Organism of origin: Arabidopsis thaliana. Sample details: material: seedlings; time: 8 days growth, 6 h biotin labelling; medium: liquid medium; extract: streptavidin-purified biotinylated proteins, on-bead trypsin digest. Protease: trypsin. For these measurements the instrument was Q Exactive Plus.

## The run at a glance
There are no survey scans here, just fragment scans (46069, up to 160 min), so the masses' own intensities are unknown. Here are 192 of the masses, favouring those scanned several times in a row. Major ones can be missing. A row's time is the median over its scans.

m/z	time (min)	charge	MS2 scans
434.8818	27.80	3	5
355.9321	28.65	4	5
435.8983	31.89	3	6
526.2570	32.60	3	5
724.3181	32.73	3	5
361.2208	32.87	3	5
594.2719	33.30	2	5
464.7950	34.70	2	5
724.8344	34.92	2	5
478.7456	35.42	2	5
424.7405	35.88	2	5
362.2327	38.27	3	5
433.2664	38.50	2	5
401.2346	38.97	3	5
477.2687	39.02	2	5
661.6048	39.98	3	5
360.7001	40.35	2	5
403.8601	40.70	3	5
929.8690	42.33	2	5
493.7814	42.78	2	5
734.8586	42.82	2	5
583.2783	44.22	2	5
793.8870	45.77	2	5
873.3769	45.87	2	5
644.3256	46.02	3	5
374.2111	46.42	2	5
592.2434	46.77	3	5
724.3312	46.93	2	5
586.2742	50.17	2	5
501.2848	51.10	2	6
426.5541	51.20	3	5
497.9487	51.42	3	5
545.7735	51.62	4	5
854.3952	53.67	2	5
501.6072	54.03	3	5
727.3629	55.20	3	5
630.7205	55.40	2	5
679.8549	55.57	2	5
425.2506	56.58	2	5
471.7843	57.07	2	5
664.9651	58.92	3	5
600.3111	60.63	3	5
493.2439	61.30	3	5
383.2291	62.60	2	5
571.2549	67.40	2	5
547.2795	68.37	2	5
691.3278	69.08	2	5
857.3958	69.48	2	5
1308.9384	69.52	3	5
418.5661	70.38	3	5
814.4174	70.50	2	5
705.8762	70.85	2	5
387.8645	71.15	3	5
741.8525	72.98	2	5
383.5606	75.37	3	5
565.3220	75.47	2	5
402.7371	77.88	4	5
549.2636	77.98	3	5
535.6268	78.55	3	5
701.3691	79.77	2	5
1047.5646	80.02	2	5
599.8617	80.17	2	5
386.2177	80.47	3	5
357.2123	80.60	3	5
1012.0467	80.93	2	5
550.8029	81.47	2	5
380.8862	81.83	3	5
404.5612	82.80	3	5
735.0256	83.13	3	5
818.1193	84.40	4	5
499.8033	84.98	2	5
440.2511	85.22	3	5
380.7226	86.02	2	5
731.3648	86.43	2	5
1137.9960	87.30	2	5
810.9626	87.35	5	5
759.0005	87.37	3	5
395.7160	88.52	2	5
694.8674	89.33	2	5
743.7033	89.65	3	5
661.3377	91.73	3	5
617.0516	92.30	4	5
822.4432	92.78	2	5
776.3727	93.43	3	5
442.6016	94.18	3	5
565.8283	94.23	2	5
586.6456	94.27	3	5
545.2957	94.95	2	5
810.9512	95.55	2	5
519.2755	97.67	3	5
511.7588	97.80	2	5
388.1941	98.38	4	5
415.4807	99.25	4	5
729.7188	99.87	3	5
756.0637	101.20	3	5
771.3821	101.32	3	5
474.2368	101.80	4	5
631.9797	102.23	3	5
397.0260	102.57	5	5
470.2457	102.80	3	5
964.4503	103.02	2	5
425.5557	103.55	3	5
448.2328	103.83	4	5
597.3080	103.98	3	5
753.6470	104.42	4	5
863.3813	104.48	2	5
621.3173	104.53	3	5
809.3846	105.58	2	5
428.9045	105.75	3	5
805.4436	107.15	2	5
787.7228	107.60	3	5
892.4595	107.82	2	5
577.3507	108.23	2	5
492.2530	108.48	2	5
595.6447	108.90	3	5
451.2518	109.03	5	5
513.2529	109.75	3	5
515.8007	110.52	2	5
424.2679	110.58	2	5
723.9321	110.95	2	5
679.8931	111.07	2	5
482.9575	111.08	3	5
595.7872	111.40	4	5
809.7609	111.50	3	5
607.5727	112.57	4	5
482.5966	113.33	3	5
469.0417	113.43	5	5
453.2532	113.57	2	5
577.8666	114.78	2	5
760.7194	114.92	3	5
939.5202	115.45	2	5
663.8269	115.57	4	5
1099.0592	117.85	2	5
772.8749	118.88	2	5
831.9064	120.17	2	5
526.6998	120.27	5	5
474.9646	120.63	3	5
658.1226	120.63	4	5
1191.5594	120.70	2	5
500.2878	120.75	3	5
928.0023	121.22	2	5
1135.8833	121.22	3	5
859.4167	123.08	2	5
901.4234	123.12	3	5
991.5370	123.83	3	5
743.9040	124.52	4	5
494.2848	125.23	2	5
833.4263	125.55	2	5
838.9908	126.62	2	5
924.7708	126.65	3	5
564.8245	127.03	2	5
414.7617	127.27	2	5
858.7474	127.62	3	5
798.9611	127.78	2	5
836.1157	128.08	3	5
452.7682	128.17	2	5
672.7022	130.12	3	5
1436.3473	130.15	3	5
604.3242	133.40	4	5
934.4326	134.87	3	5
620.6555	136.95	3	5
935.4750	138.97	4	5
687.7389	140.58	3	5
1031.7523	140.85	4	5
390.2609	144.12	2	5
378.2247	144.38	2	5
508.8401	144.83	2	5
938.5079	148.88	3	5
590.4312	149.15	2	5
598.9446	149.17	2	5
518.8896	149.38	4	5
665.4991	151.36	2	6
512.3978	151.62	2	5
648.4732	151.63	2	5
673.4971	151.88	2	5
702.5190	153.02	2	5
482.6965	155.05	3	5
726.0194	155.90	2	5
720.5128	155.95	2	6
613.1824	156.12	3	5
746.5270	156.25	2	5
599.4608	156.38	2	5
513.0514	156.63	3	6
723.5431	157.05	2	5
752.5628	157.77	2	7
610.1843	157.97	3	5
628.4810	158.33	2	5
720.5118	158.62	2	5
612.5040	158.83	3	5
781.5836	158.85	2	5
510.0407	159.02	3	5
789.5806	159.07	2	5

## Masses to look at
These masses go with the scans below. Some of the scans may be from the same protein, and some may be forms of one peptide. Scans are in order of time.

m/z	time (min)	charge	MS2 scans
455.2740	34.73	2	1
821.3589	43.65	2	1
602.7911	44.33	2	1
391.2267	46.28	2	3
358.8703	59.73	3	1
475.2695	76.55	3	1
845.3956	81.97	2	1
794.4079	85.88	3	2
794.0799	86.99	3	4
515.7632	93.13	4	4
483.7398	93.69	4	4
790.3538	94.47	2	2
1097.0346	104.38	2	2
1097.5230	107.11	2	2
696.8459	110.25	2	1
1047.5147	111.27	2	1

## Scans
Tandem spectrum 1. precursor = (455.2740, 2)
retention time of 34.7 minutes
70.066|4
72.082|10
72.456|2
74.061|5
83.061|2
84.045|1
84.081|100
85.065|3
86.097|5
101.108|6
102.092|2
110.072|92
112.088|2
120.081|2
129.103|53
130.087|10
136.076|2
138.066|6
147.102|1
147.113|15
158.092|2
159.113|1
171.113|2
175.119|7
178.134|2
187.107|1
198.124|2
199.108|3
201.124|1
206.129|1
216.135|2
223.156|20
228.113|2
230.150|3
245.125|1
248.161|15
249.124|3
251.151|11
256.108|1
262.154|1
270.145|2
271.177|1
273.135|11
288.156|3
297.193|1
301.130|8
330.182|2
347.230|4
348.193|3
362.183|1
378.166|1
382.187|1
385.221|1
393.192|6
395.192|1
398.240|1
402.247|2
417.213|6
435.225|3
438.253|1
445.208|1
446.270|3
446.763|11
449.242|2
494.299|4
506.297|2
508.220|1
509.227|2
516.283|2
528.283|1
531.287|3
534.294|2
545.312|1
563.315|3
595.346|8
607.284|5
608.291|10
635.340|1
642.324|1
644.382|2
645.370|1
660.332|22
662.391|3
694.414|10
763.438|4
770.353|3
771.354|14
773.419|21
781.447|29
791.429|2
Peak annotations: 147.113 is y1; 248.161 is y2; 347.230 is y3; 494.299 is y4; 595.346 is y5; 694.414 is y6; 781.447 is y7; 216.135 is b2; 563.315 is b5; 662.391 is b6; 763.438 is b7; 129.103 is y1-18; 130.087 is y1-17; 230.150 is y2-18; 198.124 is b2-18; 199.108 is b2-17; 297.193 is b3-18; 398.240 is b4-18; 545.312 is b5-18; 644.382 is b6-18; 101.108 is a1; 446.270 is p-18^2; 446.763 is p-17^2; 270.145 is internal SVT-18; 288.156 is internal SVT; 330.182 is internal VTF-18; 348.193 is internal VTF; 435.225 is internal SVTF; 449.242 is internal TFVT; 72.082 is Imm-V; 74.061 is Imm-T; 84.081 is Imm-K-17; 120.081 is Imm-F
Top hit: KSVTFVTK
Confidence: 0.99
From: Nitrilase 1 (NIT1, P32961)
Probable second peptide in the scan: HYVDMSR, charge 2, m/z 454.21; its peaks: 175.119 is y1; 301.130 is b2; 393.192 is y3; 508.220 is y4; 607.284 is y5; 770.353 is y6

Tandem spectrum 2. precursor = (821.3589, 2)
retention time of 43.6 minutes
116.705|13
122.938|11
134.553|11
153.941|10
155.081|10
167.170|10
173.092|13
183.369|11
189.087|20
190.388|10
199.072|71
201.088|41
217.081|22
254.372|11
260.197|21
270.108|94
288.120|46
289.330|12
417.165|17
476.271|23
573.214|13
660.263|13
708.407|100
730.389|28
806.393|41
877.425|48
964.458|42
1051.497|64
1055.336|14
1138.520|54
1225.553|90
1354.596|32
Peak annotations: 260.197 is y2; 476.271 is y4; 806.393 is y7; 877.425 is y8; 964.458 is y9; 1051.497 is y10; 1138.520 is y11; 1225.553 is y12; 1354.596 is y13; 217.081 is b2; 288.120 is b3; 417.165 is b4; 199.072 is b2-18; 270.108 is b3-18; 573.214 is b6-18; 189.087 is a2; 155.081 is internal TA-18; 173.092 is internal TA; 201.088 is internal AE
Top hit: DTAESSSSASNETDLK
Confidence: 0.99
From: Oxysterol-binding protein-related protein 3C (ORP3C, Q93Y40)

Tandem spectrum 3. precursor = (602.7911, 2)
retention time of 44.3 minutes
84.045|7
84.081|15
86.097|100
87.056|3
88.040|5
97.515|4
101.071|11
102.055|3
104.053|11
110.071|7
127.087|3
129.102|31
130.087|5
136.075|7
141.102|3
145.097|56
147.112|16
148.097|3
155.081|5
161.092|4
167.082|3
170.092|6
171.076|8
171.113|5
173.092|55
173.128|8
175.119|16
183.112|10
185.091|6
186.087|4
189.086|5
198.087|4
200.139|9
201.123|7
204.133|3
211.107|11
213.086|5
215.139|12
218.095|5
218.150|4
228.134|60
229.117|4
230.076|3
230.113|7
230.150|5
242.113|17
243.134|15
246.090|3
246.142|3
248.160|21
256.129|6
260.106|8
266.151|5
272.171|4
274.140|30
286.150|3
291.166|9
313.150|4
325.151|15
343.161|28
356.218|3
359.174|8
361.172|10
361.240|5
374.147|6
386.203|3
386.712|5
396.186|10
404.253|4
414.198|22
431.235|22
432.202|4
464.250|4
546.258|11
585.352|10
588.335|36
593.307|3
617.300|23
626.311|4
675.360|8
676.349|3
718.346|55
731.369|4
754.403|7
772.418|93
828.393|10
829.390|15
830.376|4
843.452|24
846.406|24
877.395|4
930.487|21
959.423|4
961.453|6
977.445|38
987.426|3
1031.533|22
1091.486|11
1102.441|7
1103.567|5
Peak annotations: 175.119 is y1; 431.235 is y3; 546.258 is y4; 617.300 is y5; 718.346 is y6; 846.406 is y7; 977.445 is y8; 1091.486 is y9; 228.134 is b2; 359.174 is b3; 286.150 is y2-17; 828.393 is y7-18; 211.107 is b2-17; 200.139 is a2; 374.147 is internal NMQ; 84.045 is Imm-Q-17; 86.097 is Imm-L/I; 87.056 is Imm-N; 88.040 is Imm-D; 101.071 is Imm-Q; 104.053 is Imm-M
Top hit: INMQTADQQR
Confidence: 0.99
From: WPP domain-interacting tail-anchored protein 1 (WIT1, Q8L7E5)

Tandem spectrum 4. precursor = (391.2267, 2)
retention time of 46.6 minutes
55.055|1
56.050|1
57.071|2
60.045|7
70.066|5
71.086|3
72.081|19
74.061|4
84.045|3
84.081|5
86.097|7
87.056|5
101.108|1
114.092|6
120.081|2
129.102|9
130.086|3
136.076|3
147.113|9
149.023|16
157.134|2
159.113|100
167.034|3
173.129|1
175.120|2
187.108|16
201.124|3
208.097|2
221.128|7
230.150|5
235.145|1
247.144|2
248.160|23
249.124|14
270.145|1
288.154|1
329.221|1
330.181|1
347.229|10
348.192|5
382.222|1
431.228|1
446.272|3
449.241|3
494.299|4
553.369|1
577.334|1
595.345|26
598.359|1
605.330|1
Compared with scan 1, this peptide measures about 128.09 Da lighter. Shared peaks include that scan's y1, y2, y3, y4 and y5.
Peak annotations: 147.113 is y1; 248.160 is y2; 347.229 is y3; 494.299 is y4; 595.345 is y5; 187.108 is b2; 288.154 is b3; 129.102 is y1-18; 130.086 is y1-17; 230.150 is y2-18; 329.221 is y3-18; 577.334 is y5-18; 270.145 is b3-18; 60.045 is a1; 159.113 is a2; 382.222 is p-18^2; 173.129 is internal VT-28; 201.124 is internal VT; 221.128 is internal TF-28; 247.144 is internal FV; 249.124 is internal TF; 330.181 is internal VTF-18; 348.192 is internal VTF; 449.241 is internal TFVT; 72.081 is Imm-V; 74.061 is Imm-T; 84.081 is Imm-K-17; 101.108 is Imm-K; 120.081 is Imm-F
Top hit: SVTFVTK
Confidence: 0.99
From: Nitrilase 1 (NIT1, P32961)

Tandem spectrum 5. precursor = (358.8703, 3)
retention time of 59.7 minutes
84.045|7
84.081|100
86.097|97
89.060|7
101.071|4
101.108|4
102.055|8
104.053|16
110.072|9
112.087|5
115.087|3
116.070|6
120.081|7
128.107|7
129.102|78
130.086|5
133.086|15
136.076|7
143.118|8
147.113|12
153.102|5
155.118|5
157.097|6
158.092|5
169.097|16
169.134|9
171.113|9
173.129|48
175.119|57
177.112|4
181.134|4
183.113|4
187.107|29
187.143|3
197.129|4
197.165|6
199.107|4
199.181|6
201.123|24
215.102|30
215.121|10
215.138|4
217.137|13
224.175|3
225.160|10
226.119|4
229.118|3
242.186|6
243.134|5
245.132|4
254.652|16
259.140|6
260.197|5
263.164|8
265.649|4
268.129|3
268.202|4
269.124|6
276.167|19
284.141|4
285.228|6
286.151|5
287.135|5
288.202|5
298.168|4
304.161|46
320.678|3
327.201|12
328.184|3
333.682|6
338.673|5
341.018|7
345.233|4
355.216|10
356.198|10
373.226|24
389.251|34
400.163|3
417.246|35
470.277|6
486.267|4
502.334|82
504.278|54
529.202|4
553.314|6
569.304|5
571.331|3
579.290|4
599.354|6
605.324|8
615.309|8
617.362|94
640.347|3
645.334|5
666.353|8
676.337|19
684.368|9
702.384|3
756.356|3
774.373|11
Peak annotations: 175.119 is y1; 304.161 is y2; 417.246 is y3; 504.278 is y4; 605.324 is y5; 702.384 is y6; 242.186 is b2; 373.226 is b3; 470.277 is b4; 571.331 is b5; 158.092 is y1-17; 286.151 is y2-18; 287.135 is y2-17; 486.267 is y4-18; 684.368 is y6-18; 224.175 is b2-18; 225.160 is b2-17; 355.216 is b3-18; 356.198 is b3-17; 553.314 is b5-18; 640.347 is b6-18; 320.678 is b6-18^2; 101.108 is a1; 345.233 is a3; 84.045 is Imm-E-18; 84.081 is Imm-K-17; 86.097 is Imm-L/I; 102.055 is Imm-E; 104.053 is Imm-M; 112.087 is Imm-R-17
Top hit: KLMPTSLER
Confidence: 0.99
From: Nitrilase 1 (NIT1, P32961) (or a close relative)

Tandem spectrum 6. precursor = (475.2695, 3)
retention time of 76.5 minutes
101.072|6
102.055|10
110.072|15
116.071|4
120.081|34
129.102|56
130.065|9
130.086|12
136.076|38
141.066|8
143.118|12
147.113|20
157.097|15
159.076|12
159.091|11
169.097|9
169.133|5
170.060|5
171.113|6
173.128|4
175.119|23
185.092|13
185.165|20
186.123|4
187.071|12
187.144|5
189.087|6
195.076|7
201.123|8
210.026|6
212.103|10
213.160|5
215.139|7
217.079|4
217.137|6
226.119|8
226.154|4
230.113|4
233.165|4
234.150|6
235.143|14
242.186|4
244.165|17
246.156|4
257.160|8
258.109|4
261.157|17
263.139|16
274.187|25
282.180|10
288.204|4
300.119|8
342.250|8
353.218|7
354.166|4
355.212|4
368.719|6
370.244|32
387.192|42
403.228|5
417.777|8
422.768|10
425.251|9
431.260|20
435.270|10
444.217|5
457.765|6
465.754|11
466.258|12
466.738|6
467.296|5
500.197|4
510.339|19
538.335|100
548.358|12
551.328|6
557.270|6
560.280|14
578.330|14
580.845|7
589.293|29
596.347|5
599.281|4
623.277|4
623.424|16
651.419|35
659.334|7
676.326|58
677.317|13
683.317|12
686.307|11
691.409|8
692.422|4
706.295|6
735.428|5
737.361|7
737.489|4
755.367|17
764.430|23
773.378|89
Peak annotations: 175.119 is y1; 274.187 is y2; 403.228 is y3; 589.293 is y5; 676.326 is y6; 773.378 is y7; 387.192 is y7^2; 186.123 is b2; 257.160 is b3; 370.244 is b4; 467.296 is b5; 234.150 is b5^2; 538.335 is b6; 651.419 is b7; 755.367 is y7-18; 169.097 is b2-17; 120.081 is b3-18^2; 353.218 is b4-17; 261.157 is b6-17^2; 342.250 is a4; 510.339 is a6; 623.424 is a7; 157.097 is internal PS-28; 159.076 is internal DA-28; 185.092 is internal PS; 187.071 is internal DA; 282.180 is internal AIP; 300.119 is internal PSD; 500.197 is internal PSDAE; 102.055 is Imm-E
Top hit: KGAIPALPSDAEVR
Confidence: 0.99
From: Probable fructokinase-1 (At2g31390, Q9SID0)

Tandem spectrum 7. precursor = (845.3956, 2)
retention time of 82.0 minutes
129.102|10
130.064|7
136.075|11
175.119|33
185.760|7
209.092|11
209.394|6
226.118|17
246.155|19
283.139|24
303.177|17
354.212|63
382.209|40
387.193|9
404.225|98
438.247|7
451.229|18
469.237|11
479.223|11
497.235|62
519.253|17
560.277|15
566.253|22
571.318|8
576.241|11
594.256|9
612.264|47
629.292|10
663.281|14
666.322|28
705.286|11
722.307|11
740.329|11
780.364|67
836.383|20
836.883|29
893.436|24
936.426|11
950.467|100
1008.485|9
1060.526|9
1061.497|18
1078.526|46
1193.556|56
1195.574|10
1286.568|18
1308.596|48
Peak annotations: 175.119 is y1; 246.155 is y2; 303.177 is y3; 404.225 is y4; 519.253 is y5; 666.322 is y6; 780.364 is y7; 950.467 is y9; 1078.526 is y10; 1193.556 is y11; 226.118 is b2; 283.139 is b3; 382.209 is b4; 497.235 is b5; 612.264 is b6; 740.329 is b7; 1286.568 is b12; 1060.526 is y10-18; 1061.497 is y10-17; 209.092 is b2-17; 479.223 is b5-18; 594.256 is b6-18; 722.307 is b7-18; 354.212 is a4; 469.237 is a5; 836.383 is p-18^2; 836.883 is p-17^2
Top hit: KN(-17.03)GVDDQGINFDTGAR
Confidence: 0.75
From: Probable fructokinase-1 (At2g31390, Q9SID0), if the peptide is right

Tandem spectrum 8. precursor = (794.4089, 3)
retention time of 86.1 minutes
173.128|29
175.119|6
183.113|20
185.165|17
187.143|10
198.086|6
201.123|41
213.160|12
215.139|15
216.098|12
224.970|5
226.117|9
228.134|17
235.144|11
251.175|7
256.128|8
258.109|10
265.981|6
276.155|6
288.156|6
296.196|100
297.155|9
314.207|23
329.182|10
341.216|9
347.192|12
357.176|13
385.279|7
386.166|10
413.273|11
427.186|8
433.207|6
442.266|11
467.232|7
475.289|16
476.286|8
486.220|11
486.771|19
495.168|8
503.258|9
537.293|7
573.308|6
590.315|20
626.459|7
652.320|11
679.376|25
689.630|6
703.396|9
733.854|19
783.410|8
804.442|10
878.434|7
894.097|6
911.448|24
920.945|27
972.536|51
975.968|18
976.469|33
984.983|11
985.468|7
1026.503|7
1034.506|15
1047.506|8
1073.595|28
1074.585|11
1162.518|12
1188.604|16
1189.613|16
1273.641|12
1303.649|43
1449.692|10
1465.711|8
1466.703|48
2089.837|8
Peak annotations: 276.155 is y2; 347.192 is y3; 475.289 is y4; 590.315 is y5; 703.396 is y6; 804.442 is y7; 972.536 is y9; 486.771 is y9^2; 1073.595 is y10; 537.293 is y10^2; 1188.604 is y11; 1303.649 is y12; 652.320 is y12^2; 1466.703 is y13; 733.854 is y13^2; 920.945 is y17^2; 984.983 is y18^2; 1034.506 is y19^2; 201.123 is b2; 314.207 is b3; 413.273 is b4; 329.182 is y3-18; 1449.692 is y13-17; 975.968 is y18-18^2; 976.469 is y18-17^2; 183.113 is b2-18; 296.196 is b3-18; 173.128 is a2; 385.279 is a4; 185.165 is internal IV-28; 187.143 is internal TI-28; 198.086 is internal QS-18; 213.160 is internal IV; 215.139 is internal TI; 216.098 is internal QS; 228.134 is internal VQ; 288.156 is internal STV; 341.216 is internal IVQ; 442.266 is internal TIVQ; 495.168 is internal YN(+0.98)DT; 1189.613 is y11+i
Top hit: VTIVQSSTVYN(+0.98)DTPATIDKAEK
Confidence: 0.95
From: Nitrilase 1 (NIT1, P32961) (or a close relative)

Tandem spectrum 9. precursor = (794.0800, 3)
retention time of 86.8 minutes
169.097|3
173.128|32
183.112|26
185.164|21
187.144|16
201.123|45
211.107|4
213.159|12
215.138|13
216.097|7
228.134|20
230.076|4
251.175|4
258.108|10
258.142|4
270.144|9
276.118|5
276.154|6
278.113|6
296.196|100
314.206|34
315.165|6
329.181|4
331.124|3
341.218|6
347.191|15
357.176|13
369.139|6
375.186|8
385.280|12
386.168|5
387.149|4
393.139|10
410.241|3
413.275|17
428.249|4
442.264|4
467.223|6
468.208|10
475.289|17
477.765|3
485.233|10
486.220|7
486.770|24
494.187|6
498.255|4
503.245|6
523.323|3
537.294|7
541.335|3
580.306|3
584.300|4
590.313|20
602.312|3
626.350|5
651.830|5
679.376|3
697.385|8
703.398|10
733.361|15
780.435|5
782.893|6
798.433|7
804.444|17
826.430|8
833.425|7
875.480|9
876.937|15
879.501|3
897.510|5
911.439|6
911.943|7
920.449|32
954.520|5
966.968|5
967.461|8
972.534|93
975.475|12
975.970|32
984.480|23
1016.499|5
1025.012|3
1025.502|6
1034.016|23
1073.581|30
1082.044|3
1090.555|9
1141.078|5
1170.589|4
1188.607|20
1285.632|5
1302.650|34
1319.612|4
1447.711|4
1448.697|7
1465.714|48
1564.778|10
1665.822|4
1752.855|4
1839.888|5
Against scan 8, this peptide measures about 0.99 Da lighter. Shared peaks include scan 8's y5, y6, y7, y9, y9^2, y10, y10^2 and y11. Shifted by that mass, divided by the ion's charge: scan 8's y12 to 1302.650, y12^2 to 651.830, y13 to 1465.714, y13^2 to 733.361, y17^2 to 920.449.
Peak annotations: 276.154 is y2; 347.191 is y3; 475.289 is y4; 590.313 is y5; 703.398 is y6; 804.444 is y7; 875.480 is y8; 972.534 is y9; 486.770 is y9^2; 1073.581 is y10; 537.294 is y10^2; 1188.607 is y11; 1302.650 is y12; 651.830 is y12^2; 1465.714 is y13; 733.361 is y13^2; 1564.778 is y14; 782.893 is y14^2; 1665.822 is y15; 833.425 is y15^2; 1752.855 is y16; 876.937 is y16^2; 1839.888 is y17; 920.449 is y17^2; 984.480 is y18^2; 1034.016 is y19^2; 1090.555 is y20^2; 1141.078 is y21^2; 201.123 is b2; 314.206 is b3; 413.275 is b4; 541.335 is b5; 258.142 is y2-18; 329.181 is y3-18; 954.520 is y9-18; 477.765 is y9-18^2; 1170.589 is y11-18; 1285.632 is y12-17; 1447.711 is y13-18; 1448.697 is y13-17; 911.439 is y17-18^2; 911.943 is y17-17^2; 975.475 is y18-18^2; 975.970 is y18-17^2; 1025.012 is y19-18^2; 1025.502 is y19-17^2; 1082.044 is y20-17^2; 183.112 is b2-18; 296.196 is b3-18; 523.323 is b5-18; 697.385 is b7-18; 798.433 is b8-18; 173.128 is a2; 385.280 is a4; 169.097 is internal PA; 185.164 is internal IV-28; 187.144 is internal TI-28; 213.159 is internal IV; 215.138 is internal TI; 216.097 is internal QS; 228.134 is internal VQ; 230.076 is internal ND; 258.108 is internal SST-18; 270.144 is internal TPA; 276.118 is internal SST; 278.113 is internal YN; 315.165 is internal VQS; 331.124 is internal NDT; 341.218 is internal IVQ; 375.186 is internal SSTV; 393.139 is internal YND; 428.249 is internal IVQS; 442.264 is internal TIVQ; 494.187 is internal YNDT; 498.255 is internal PATID; 626.350 is internal PATIDK
Top hit: VTIVQSSTVYNDTPATIDKAEK
Confidence: 0.80
Other contenders: VTIVQSSTVYNDTPATLDKAEK (0.15)
Leucine and isoleucine cannot be told apart here.
From: Nitrilase 1 (NIT1, P32961) (or a close relative)

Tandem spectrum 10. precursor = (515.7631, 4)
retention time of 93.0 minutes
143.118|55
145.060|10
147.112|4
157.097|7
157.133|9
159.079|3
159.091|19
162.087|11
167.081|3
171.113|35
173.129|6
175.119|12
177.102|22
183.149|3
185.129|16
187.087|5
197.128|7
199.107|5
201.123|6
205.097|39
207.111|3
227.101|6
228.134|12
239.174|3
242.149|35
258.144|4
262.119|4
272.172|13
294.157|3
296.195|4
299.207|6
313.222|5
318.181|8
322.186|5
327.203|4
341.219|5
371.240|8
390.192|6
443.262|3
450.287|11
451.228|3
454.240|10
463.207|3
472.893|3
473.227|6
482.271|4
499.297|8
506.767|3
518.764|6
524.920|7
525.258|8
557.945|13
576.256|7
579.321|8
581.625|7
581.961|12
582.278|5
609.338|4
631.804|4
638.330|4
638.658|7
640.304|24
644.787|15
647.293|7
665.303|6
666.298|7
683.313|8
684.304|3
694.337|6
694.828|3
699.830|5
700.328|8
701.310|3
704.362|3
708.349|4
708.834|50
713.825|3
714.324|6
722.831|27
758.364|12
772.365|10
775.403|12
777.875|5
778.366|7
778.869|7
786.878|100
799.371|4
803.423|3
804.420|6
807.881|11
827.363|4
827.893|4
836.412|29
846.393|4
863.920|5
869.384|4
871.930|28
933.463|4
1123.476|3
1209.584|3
Peak annotations: 147.112 is y1; 450.287 is y3; 579.321 is y4; 454.240 is y7^2; 518.764 is y8^2; 640.304 is y10^2; 708.834 is y11^2; 472.893 is y11^3; 758.364 is y12^2; 786.878 is y13^2; 524.920 is y13^3; 836.412 is y14^2; 557.945 is y14^3; 871.930 is y15^2; 581.625 is y15^3; 638.330 is y17^3; 205.097 is b2; 318.181 is b3; 699.830 is y11-18^2; 700.328 is y11-17^2; 777.875 is y13-18^2; 778.366 is y13-17^2; 827.893 is y14-17^2; 187.087 is b2-18; 177.102 is a2; 143.118 is internal GL-28; 157.097 is internal VG; 157.133 is internal LA-28; 171.113 is internal GL; 185.129 is internal LA; 228.134 is internal AVG; 242.149 is internal GLA; 294.157 is internal GVH; 327.203 is internal AVGV; 341.219 is internal GLAV; 525.258 is y13^3+i; 581.961 is y15^3+i; 778.869 is y13-17^2+i
Top hit: FGLAVGVHNEEGRDEFRK
Confidence: 0.99
From: Nitrilase 1 (NIT1, P32961)

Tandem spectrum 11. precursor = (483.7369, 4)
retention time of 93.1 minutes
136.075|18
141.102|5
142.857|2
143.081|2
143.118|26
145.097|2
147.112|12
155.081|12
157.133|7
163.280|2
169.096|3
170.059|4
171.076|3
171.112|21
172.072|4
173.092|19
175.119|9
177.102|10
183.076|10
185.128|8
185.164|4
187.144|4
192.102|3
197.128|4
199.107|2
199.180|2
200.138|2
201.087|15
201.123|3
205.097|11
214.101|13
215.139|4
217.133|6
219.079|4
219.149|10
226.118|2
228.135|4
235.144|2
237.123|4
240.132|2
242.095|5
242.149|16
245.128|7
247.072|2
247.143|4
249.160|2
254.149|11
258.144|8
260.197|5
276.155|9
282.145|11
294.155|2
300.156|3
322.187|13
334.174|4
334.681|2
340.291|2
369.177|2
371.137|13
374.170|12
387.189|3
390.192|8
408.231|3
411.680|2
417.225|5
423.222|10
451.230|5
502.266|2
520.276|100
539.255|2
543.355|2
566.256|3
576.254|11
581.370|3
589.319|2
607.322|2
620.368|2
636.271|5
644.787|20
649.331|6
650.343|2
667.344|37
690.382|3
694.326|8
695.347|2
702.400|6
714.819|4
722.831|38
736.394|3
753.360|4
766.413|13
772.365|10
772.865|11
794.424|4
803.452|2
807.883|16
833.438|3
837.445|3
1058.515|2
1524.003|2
Compared with scan 10, this peptide measures about 128.10 Da lighter. Shared peaks include that scan's b2. Shifted by that mass, divided by the ion's charge: that scan's y3 to 322.187 (y2 here), y7^2 to 390.192 (y6^2 here), y10^2 to 576.254 (y9^2 here), y11^2 to 644.787 (y10^2 here), y12^2 to 694.326 (y11^2 here).
Peak annotations: 175.119 is y1; 322.187 is y2; 451.230 is y3; 226.118 is y3^2; 566.256 is y4; 390.192 is y6^2; 576.254 is y9^2; 644.787 is y10^2; 694.326 is y11^2; 722.831 is y12^2; 772.365 is y13^2; 807.883 is y14^2; 205.097 is b2; 636.271 is y10-17^2; 177.102 is a2; 228.135 is internal AVG; 242.149 is internal GLA; 294.155 is internal GVH; 772.865 is y13^2+i
Top hit: FGLAVGVHNEEGRDEFR
Confidence: 0.90
From: Nitrilase 1 (NIT1, P32961) (or a close relative)

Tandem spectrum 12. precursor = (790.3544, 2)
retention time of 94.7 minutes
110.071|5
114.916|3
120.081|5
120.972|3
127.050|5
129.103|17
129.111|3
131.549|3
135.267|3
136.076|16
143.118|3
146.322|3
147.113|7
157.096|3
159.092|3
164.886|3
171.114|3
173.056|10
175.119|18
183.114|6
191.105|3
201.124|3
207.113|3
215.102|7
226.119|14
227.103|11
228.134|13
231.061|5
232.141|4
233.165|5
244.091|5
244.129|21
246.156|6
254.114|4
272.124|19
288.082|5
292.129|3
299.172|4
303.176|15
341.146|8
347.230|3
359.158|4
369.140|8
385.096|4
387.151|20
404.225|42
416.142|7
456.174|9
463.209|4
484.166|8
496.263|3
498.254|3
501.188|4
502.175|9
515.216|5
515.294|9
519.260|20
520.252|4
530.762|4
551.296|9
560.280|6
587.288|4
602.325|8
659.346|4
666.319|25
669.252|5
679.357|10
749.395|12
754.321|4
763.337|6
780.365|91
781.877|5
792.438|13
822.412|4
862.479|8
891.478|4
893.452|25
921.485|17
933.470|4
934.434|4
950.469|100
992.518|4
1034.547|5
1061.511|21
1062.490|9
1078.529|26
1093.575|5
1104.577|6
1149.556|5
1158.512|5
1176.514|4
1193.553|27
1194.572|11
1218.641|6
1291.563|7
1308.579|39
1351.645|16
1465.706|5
Peak annotations: 175.119 is y1; 246.156 is y2; 303.176 is y3; 404.225 is y4; 666.319 is y6; 780.365 is y7; 893.452 is y8; 950.469 is y9; 1078.529 is y10; 1193.553 is y11; 1308.579 is y12; 173.056 is b2; 272.124 is b3; 387.151 is b4; 502.175 is b5; 763.337 is y7-17; 1061.511 is y10-17; 530.762 is y10-18^2; 1291.563 is y12-17; 254.114 is b3-18; 369.140 is b4-18; 484.166 is b5-18; 669.252 is b7-18; 244.129 is a3; 359.158 is a4; 129.103 is internal GV-28; 143.118 is internal GI-28; 157.096 is internal GV; 171.114 is internal GI; 215.102 is internal VD; 228.134 is internal IN; 231.061 is internal DD; 244.091 is internal DQ; 299.172 is internal QGI; 416.142 is internal DDQG; 120.081 is Imm-F
Top hit: N(+0.98)GVDDQGINFDTGAR
Confidence: 0.99
From: Probable fructokinase-1 (At2g31390, Q9SID0)

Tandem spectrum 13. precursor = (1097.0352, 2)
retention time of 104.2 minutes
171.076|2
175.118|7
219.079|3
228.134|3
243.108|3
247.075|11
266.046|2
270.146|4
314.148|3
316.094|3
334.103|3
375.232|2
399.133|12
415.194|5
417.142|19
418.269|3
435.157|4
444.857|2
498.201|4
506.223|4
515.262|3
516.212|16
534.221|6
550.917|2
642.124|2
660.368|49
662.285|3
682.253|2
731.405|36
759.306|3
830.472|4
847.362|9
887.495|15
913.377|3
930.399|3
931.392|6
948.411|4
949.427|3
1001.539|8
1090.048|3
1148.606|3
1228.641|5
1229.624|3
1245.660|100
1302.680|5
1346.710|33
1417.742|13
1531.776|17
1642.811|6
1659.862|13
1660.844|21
Peak annotations: 175.118 is y1; 375.232 is y3; 660.368 is y6; 731.405 is y7; 830.472 is y8; 887.495 is y9; 1001.539 is y10; 1148.606 is y11; 1245.660 is y12; 1346.710 is y13; 1417.742 is y14; 1531.776 is y15; 1659.862 is y16; 247.075 is b2; 334.103 is b3; 435.157 is b4; 534.221 is b5; 662.285 is b6; 847.362 is b8; 948.411 is b9; 1228.641 is y12-17; 1642.811 is y16-17; 316.094 is b3-18; 417.142 is b4-18; 516.212 is b5-18; 759.306 is b7-17; 930.399 is b9-18; 931.392 is b9-17; 219.079 is a2; 228.134 is internal VQ; 243.108 is internal QN; 270.146 is internal ATP; 314.148 is internal QNA; 415.194 is internal QNAT; 515.262 is internal PFNGV
Top hit: DMSTVQNATPFNGVAPSTTVR
Confidence: 0.99
From: Nitrilase 1 (NIT1, P32961)

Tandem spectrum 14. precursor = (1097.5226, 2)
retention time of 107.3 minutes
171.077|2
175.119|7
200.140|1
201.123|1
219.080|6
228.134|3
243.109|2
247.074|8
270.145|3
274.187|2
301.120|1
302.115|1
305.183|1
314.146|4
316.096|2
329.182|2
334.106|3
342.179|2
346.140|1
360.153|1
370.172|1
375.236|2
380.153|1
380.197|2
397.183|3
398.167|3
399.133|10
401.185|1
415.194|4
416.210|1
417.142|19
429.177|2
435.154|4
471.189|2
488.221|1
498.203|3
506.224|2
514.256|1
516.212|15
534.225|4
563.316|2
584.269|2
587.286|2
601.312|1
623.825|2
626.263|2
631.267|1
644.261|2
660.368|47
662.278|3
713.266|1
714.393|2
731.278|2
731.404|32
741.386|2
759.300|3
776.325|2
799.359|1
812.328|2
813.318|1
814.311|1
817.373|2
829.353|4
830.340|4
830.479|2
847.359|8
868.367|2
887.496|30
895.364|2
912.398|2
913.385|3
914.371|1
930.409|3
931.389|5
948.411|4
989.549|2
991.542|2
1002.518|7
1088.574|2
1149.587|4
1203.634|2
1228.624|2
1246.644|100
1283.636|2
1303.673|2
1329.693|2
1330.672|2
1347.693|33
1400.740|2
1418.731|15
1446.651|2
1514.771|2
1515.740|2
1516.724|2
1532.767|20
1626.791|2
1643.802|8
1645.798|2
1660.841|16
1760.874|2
Compared with scan 13, the neutral mass is about 0.97 Da heavier. Shared peaks include that scan's b8, b9, y1, y3, y6, y7, y8 and y9. Shifted by that mass: that scan's y10 to 1002.518, y11 to 1149.587, y12 to 1246.644, y13 to 1347.693, y14 to 1418.731.
Peak annotations: 175.119 is y1; 274.187 is y2; 375.236 is y3; 563.316 is y5; 660.368 is y6; 731.404 is y7; 830.479 is y8; 887.496 is y9; 1002.518 is y10; 1149.587 is y11; 1246.644 is y12; 623.825 is y12^2; 1347.693 is y13; 1418.731 is y14; 1532.767 is y15; 1660.841 is y16; 247.074 is b2; 334.106 is b3; 435.154 is b4; 534.225 is b5; 662.278 is b6; 776.325 is b7; 847.359 is b8; 948.411 is b9; 1228.624 is y12-18; 1329.693 is y13-18; 1330.672 is y13-17; 1514.771 is y15-18; 1515.740 is y15-17; 1643.802 is y16-17; 316.096 is b3-18; 417.142 is b4-18; 516.212 is b5-18; 759.300 is b7-17; 829.353 is b8-18; 830.340 is b8-17; 930.409 is b9-18; 931.389 is b9-17; 219.080 is a2; 200.140 is internal VQ-28; 201.123 is internal TV; 228.134 is internal VQ; 243.109 is internal QN; 270.145 is internal ATP; 314.146 is internal QNA; 329.182 is internal TVQ; 342.179 is internal VQN; 360.153 is internal PFN(+0.98); 415.194 is internal QNAT; 587.286 is internal PFN(+0.98)GVA
Top hit: DMSTVQNATPFN(+0.98)GVAPSTTVR
Confidence: 0.99
From: Nitrilase 1 (NIT1, P32961)

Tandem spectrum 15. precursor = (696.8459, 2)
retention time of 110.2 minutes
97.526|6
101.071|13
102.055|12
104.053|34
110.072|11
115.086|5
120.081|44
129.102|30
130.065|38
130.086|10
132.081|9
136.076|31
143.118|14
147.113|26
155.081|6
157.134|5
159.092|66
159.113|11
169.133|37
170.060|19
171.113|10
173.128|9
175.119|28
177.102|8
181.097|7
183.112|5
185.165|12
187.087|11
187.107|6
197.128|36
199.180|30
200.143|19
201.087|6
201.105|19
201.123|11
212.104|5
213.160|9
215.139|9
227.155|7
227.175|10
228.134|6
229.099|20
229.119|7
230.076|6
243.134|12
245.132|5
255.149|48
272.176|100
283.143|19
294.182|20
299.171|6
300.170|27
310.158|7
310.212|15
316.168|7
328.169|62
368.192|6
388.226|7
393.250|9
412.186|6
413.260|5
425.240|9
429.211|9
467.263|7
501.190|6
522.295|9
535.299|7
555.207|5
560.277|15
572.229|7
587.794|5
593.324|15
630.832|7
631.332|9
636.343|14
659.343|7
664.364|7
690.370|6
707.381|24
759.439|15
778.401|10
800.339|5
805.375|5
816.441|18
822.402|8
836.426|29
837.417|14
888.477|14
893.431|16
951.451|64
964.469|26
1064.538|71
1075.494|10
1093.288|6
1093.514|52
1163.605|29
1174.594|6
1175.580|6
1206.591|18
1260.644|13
Peak annotations: 147.113 is y1; 294.182 is y2; 393.250 is y3; 522.295 is y4; 593.324 is y5; 664.364 is y6; 778.401 is y7; 893.431 is y8; 964.469 is y9; 1093.514 is y10; 1206.591 is y11; 300.170 is b2; 429.211 is b3; 129.102 is y1-18; 130.086 is y1-17; 1075.494 is y10-18; 272.176 is a2; 102.055 is Imm-E; 120.081 is Imm-F; 159.092 is Imm-W
Top hit: WLEADNAAEVFK
Confidence: 0.99
From: WPP domain-interacting tail-anchored protein 1 (WIT1, Q8L7E5)

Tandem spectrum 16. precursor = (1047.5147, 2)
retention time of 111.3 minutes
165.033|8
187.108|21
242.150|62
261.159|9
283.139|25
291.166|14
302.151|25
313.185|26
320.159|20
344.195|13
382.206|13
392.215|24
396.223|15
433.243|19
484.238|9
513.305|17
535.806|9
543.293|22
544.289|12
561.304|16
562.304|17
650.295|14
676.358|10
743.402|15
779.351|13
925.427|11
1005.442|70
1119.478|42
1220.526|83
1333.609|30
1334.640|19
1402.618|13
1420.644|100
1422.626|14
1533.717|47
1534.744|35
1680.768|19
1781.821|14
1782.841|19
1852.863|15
Peak annotations: 291.166 is y3; 392.215 is y4; 650.295 is y6; 779.351 is y7; 1005.442 is y9; 1119.478 is y10; 1220.526 is y11; 1333.609 is y12; 1420.644 is y13; 1533.717 is y14; 1680.768 is y15; 1781.821 is y16; 1852.863 is y17; 242.150 is b2; 313.185 is b3; 561.304 is b5; 1402.618 is y13-18; 396.223 is b4-18; 543.293 is b5-18; 743.402 is b7-18; 261.159 is internal FI; 302.151 is internal ATF-18; 320.159 is internal ATF; 433.243 is internal ATFI
Top hit: LQATFISLTNPEEEETGSK
Confidence: 0.99
From: WPP domain-interacting tail-anchored protein 1 (WIT1, Q8L7E5)

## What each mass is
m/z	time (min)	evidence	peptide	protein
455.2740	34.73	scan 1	KSVTFVTK	NIT1
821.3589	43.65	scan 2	DTAESSSSASNETDLK	ORP3C
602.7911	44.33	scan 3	INMQTADQQR	WIT1
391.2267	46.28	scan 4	SVTFVTK	NIT1
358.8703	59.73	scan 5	KLMPTSLER	NIT1 (or a close relative)
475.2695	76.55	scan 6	KGAIPALPSDAEVR	At2g31390
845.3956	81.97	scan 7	KN(-17.03)GVDDQGINFDTGAR (uncertain)	At2g31390, if the peptide is right
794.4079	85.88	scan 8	VTIVQSSTVYN(+0.98)DTPATIDKAEK	NIT1 (or a close relative)
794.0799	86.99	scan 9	VTIVQSSTVYNDTPATIDKAEK (I or L uncertain)	NIT1 (or a close relative)
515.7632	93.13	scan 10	FGLAVGVHNEEGRDEFRK	NIT1
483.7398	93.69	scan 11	FGLAVGVHNEEGRDEFR	NIT1 (or a close relative)
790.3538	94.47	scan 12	N(+0.98)GVDDQGINFDTGAR	At2g31390
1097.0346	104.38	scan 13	DMSTVQNATPFNGVAPSTTVR	NIT1
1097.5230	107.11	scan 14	DMSTVQNATPFN(+0.98)GVAPSTTVR	NIT1
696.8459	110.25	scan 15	WLEADNAAEVFK	WIT1
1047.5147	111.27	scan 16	LQATFISLTNPEEEETGSK	WIT1

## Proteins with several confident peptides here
- Scans 1, 4, 5, 8, 9, 10, 11, 13 and 14: 7 peptides of Nitrilase 1 (NIT1, P32961). These scans cover residues 6-48, 77-94, 152-160 and 329-336 of its 346 residues. 3 of the peptides could also come from a close relative.
- Scans 3, 15 and 16: 3 peptides of WPP domain-interacting tail-anchored protein 1 (WIT1, Q8L7E5). These scans cover residues 221-230, 285-296 and 645-663 of its 703 residues.
- Scans 6 and 12: 2 peptides of Probable fructokinase-1 (At2g31390, Q9SID0). These scans cover residues 79-93 and 306-319 of its 325 residues. Scan 7 may belong here too.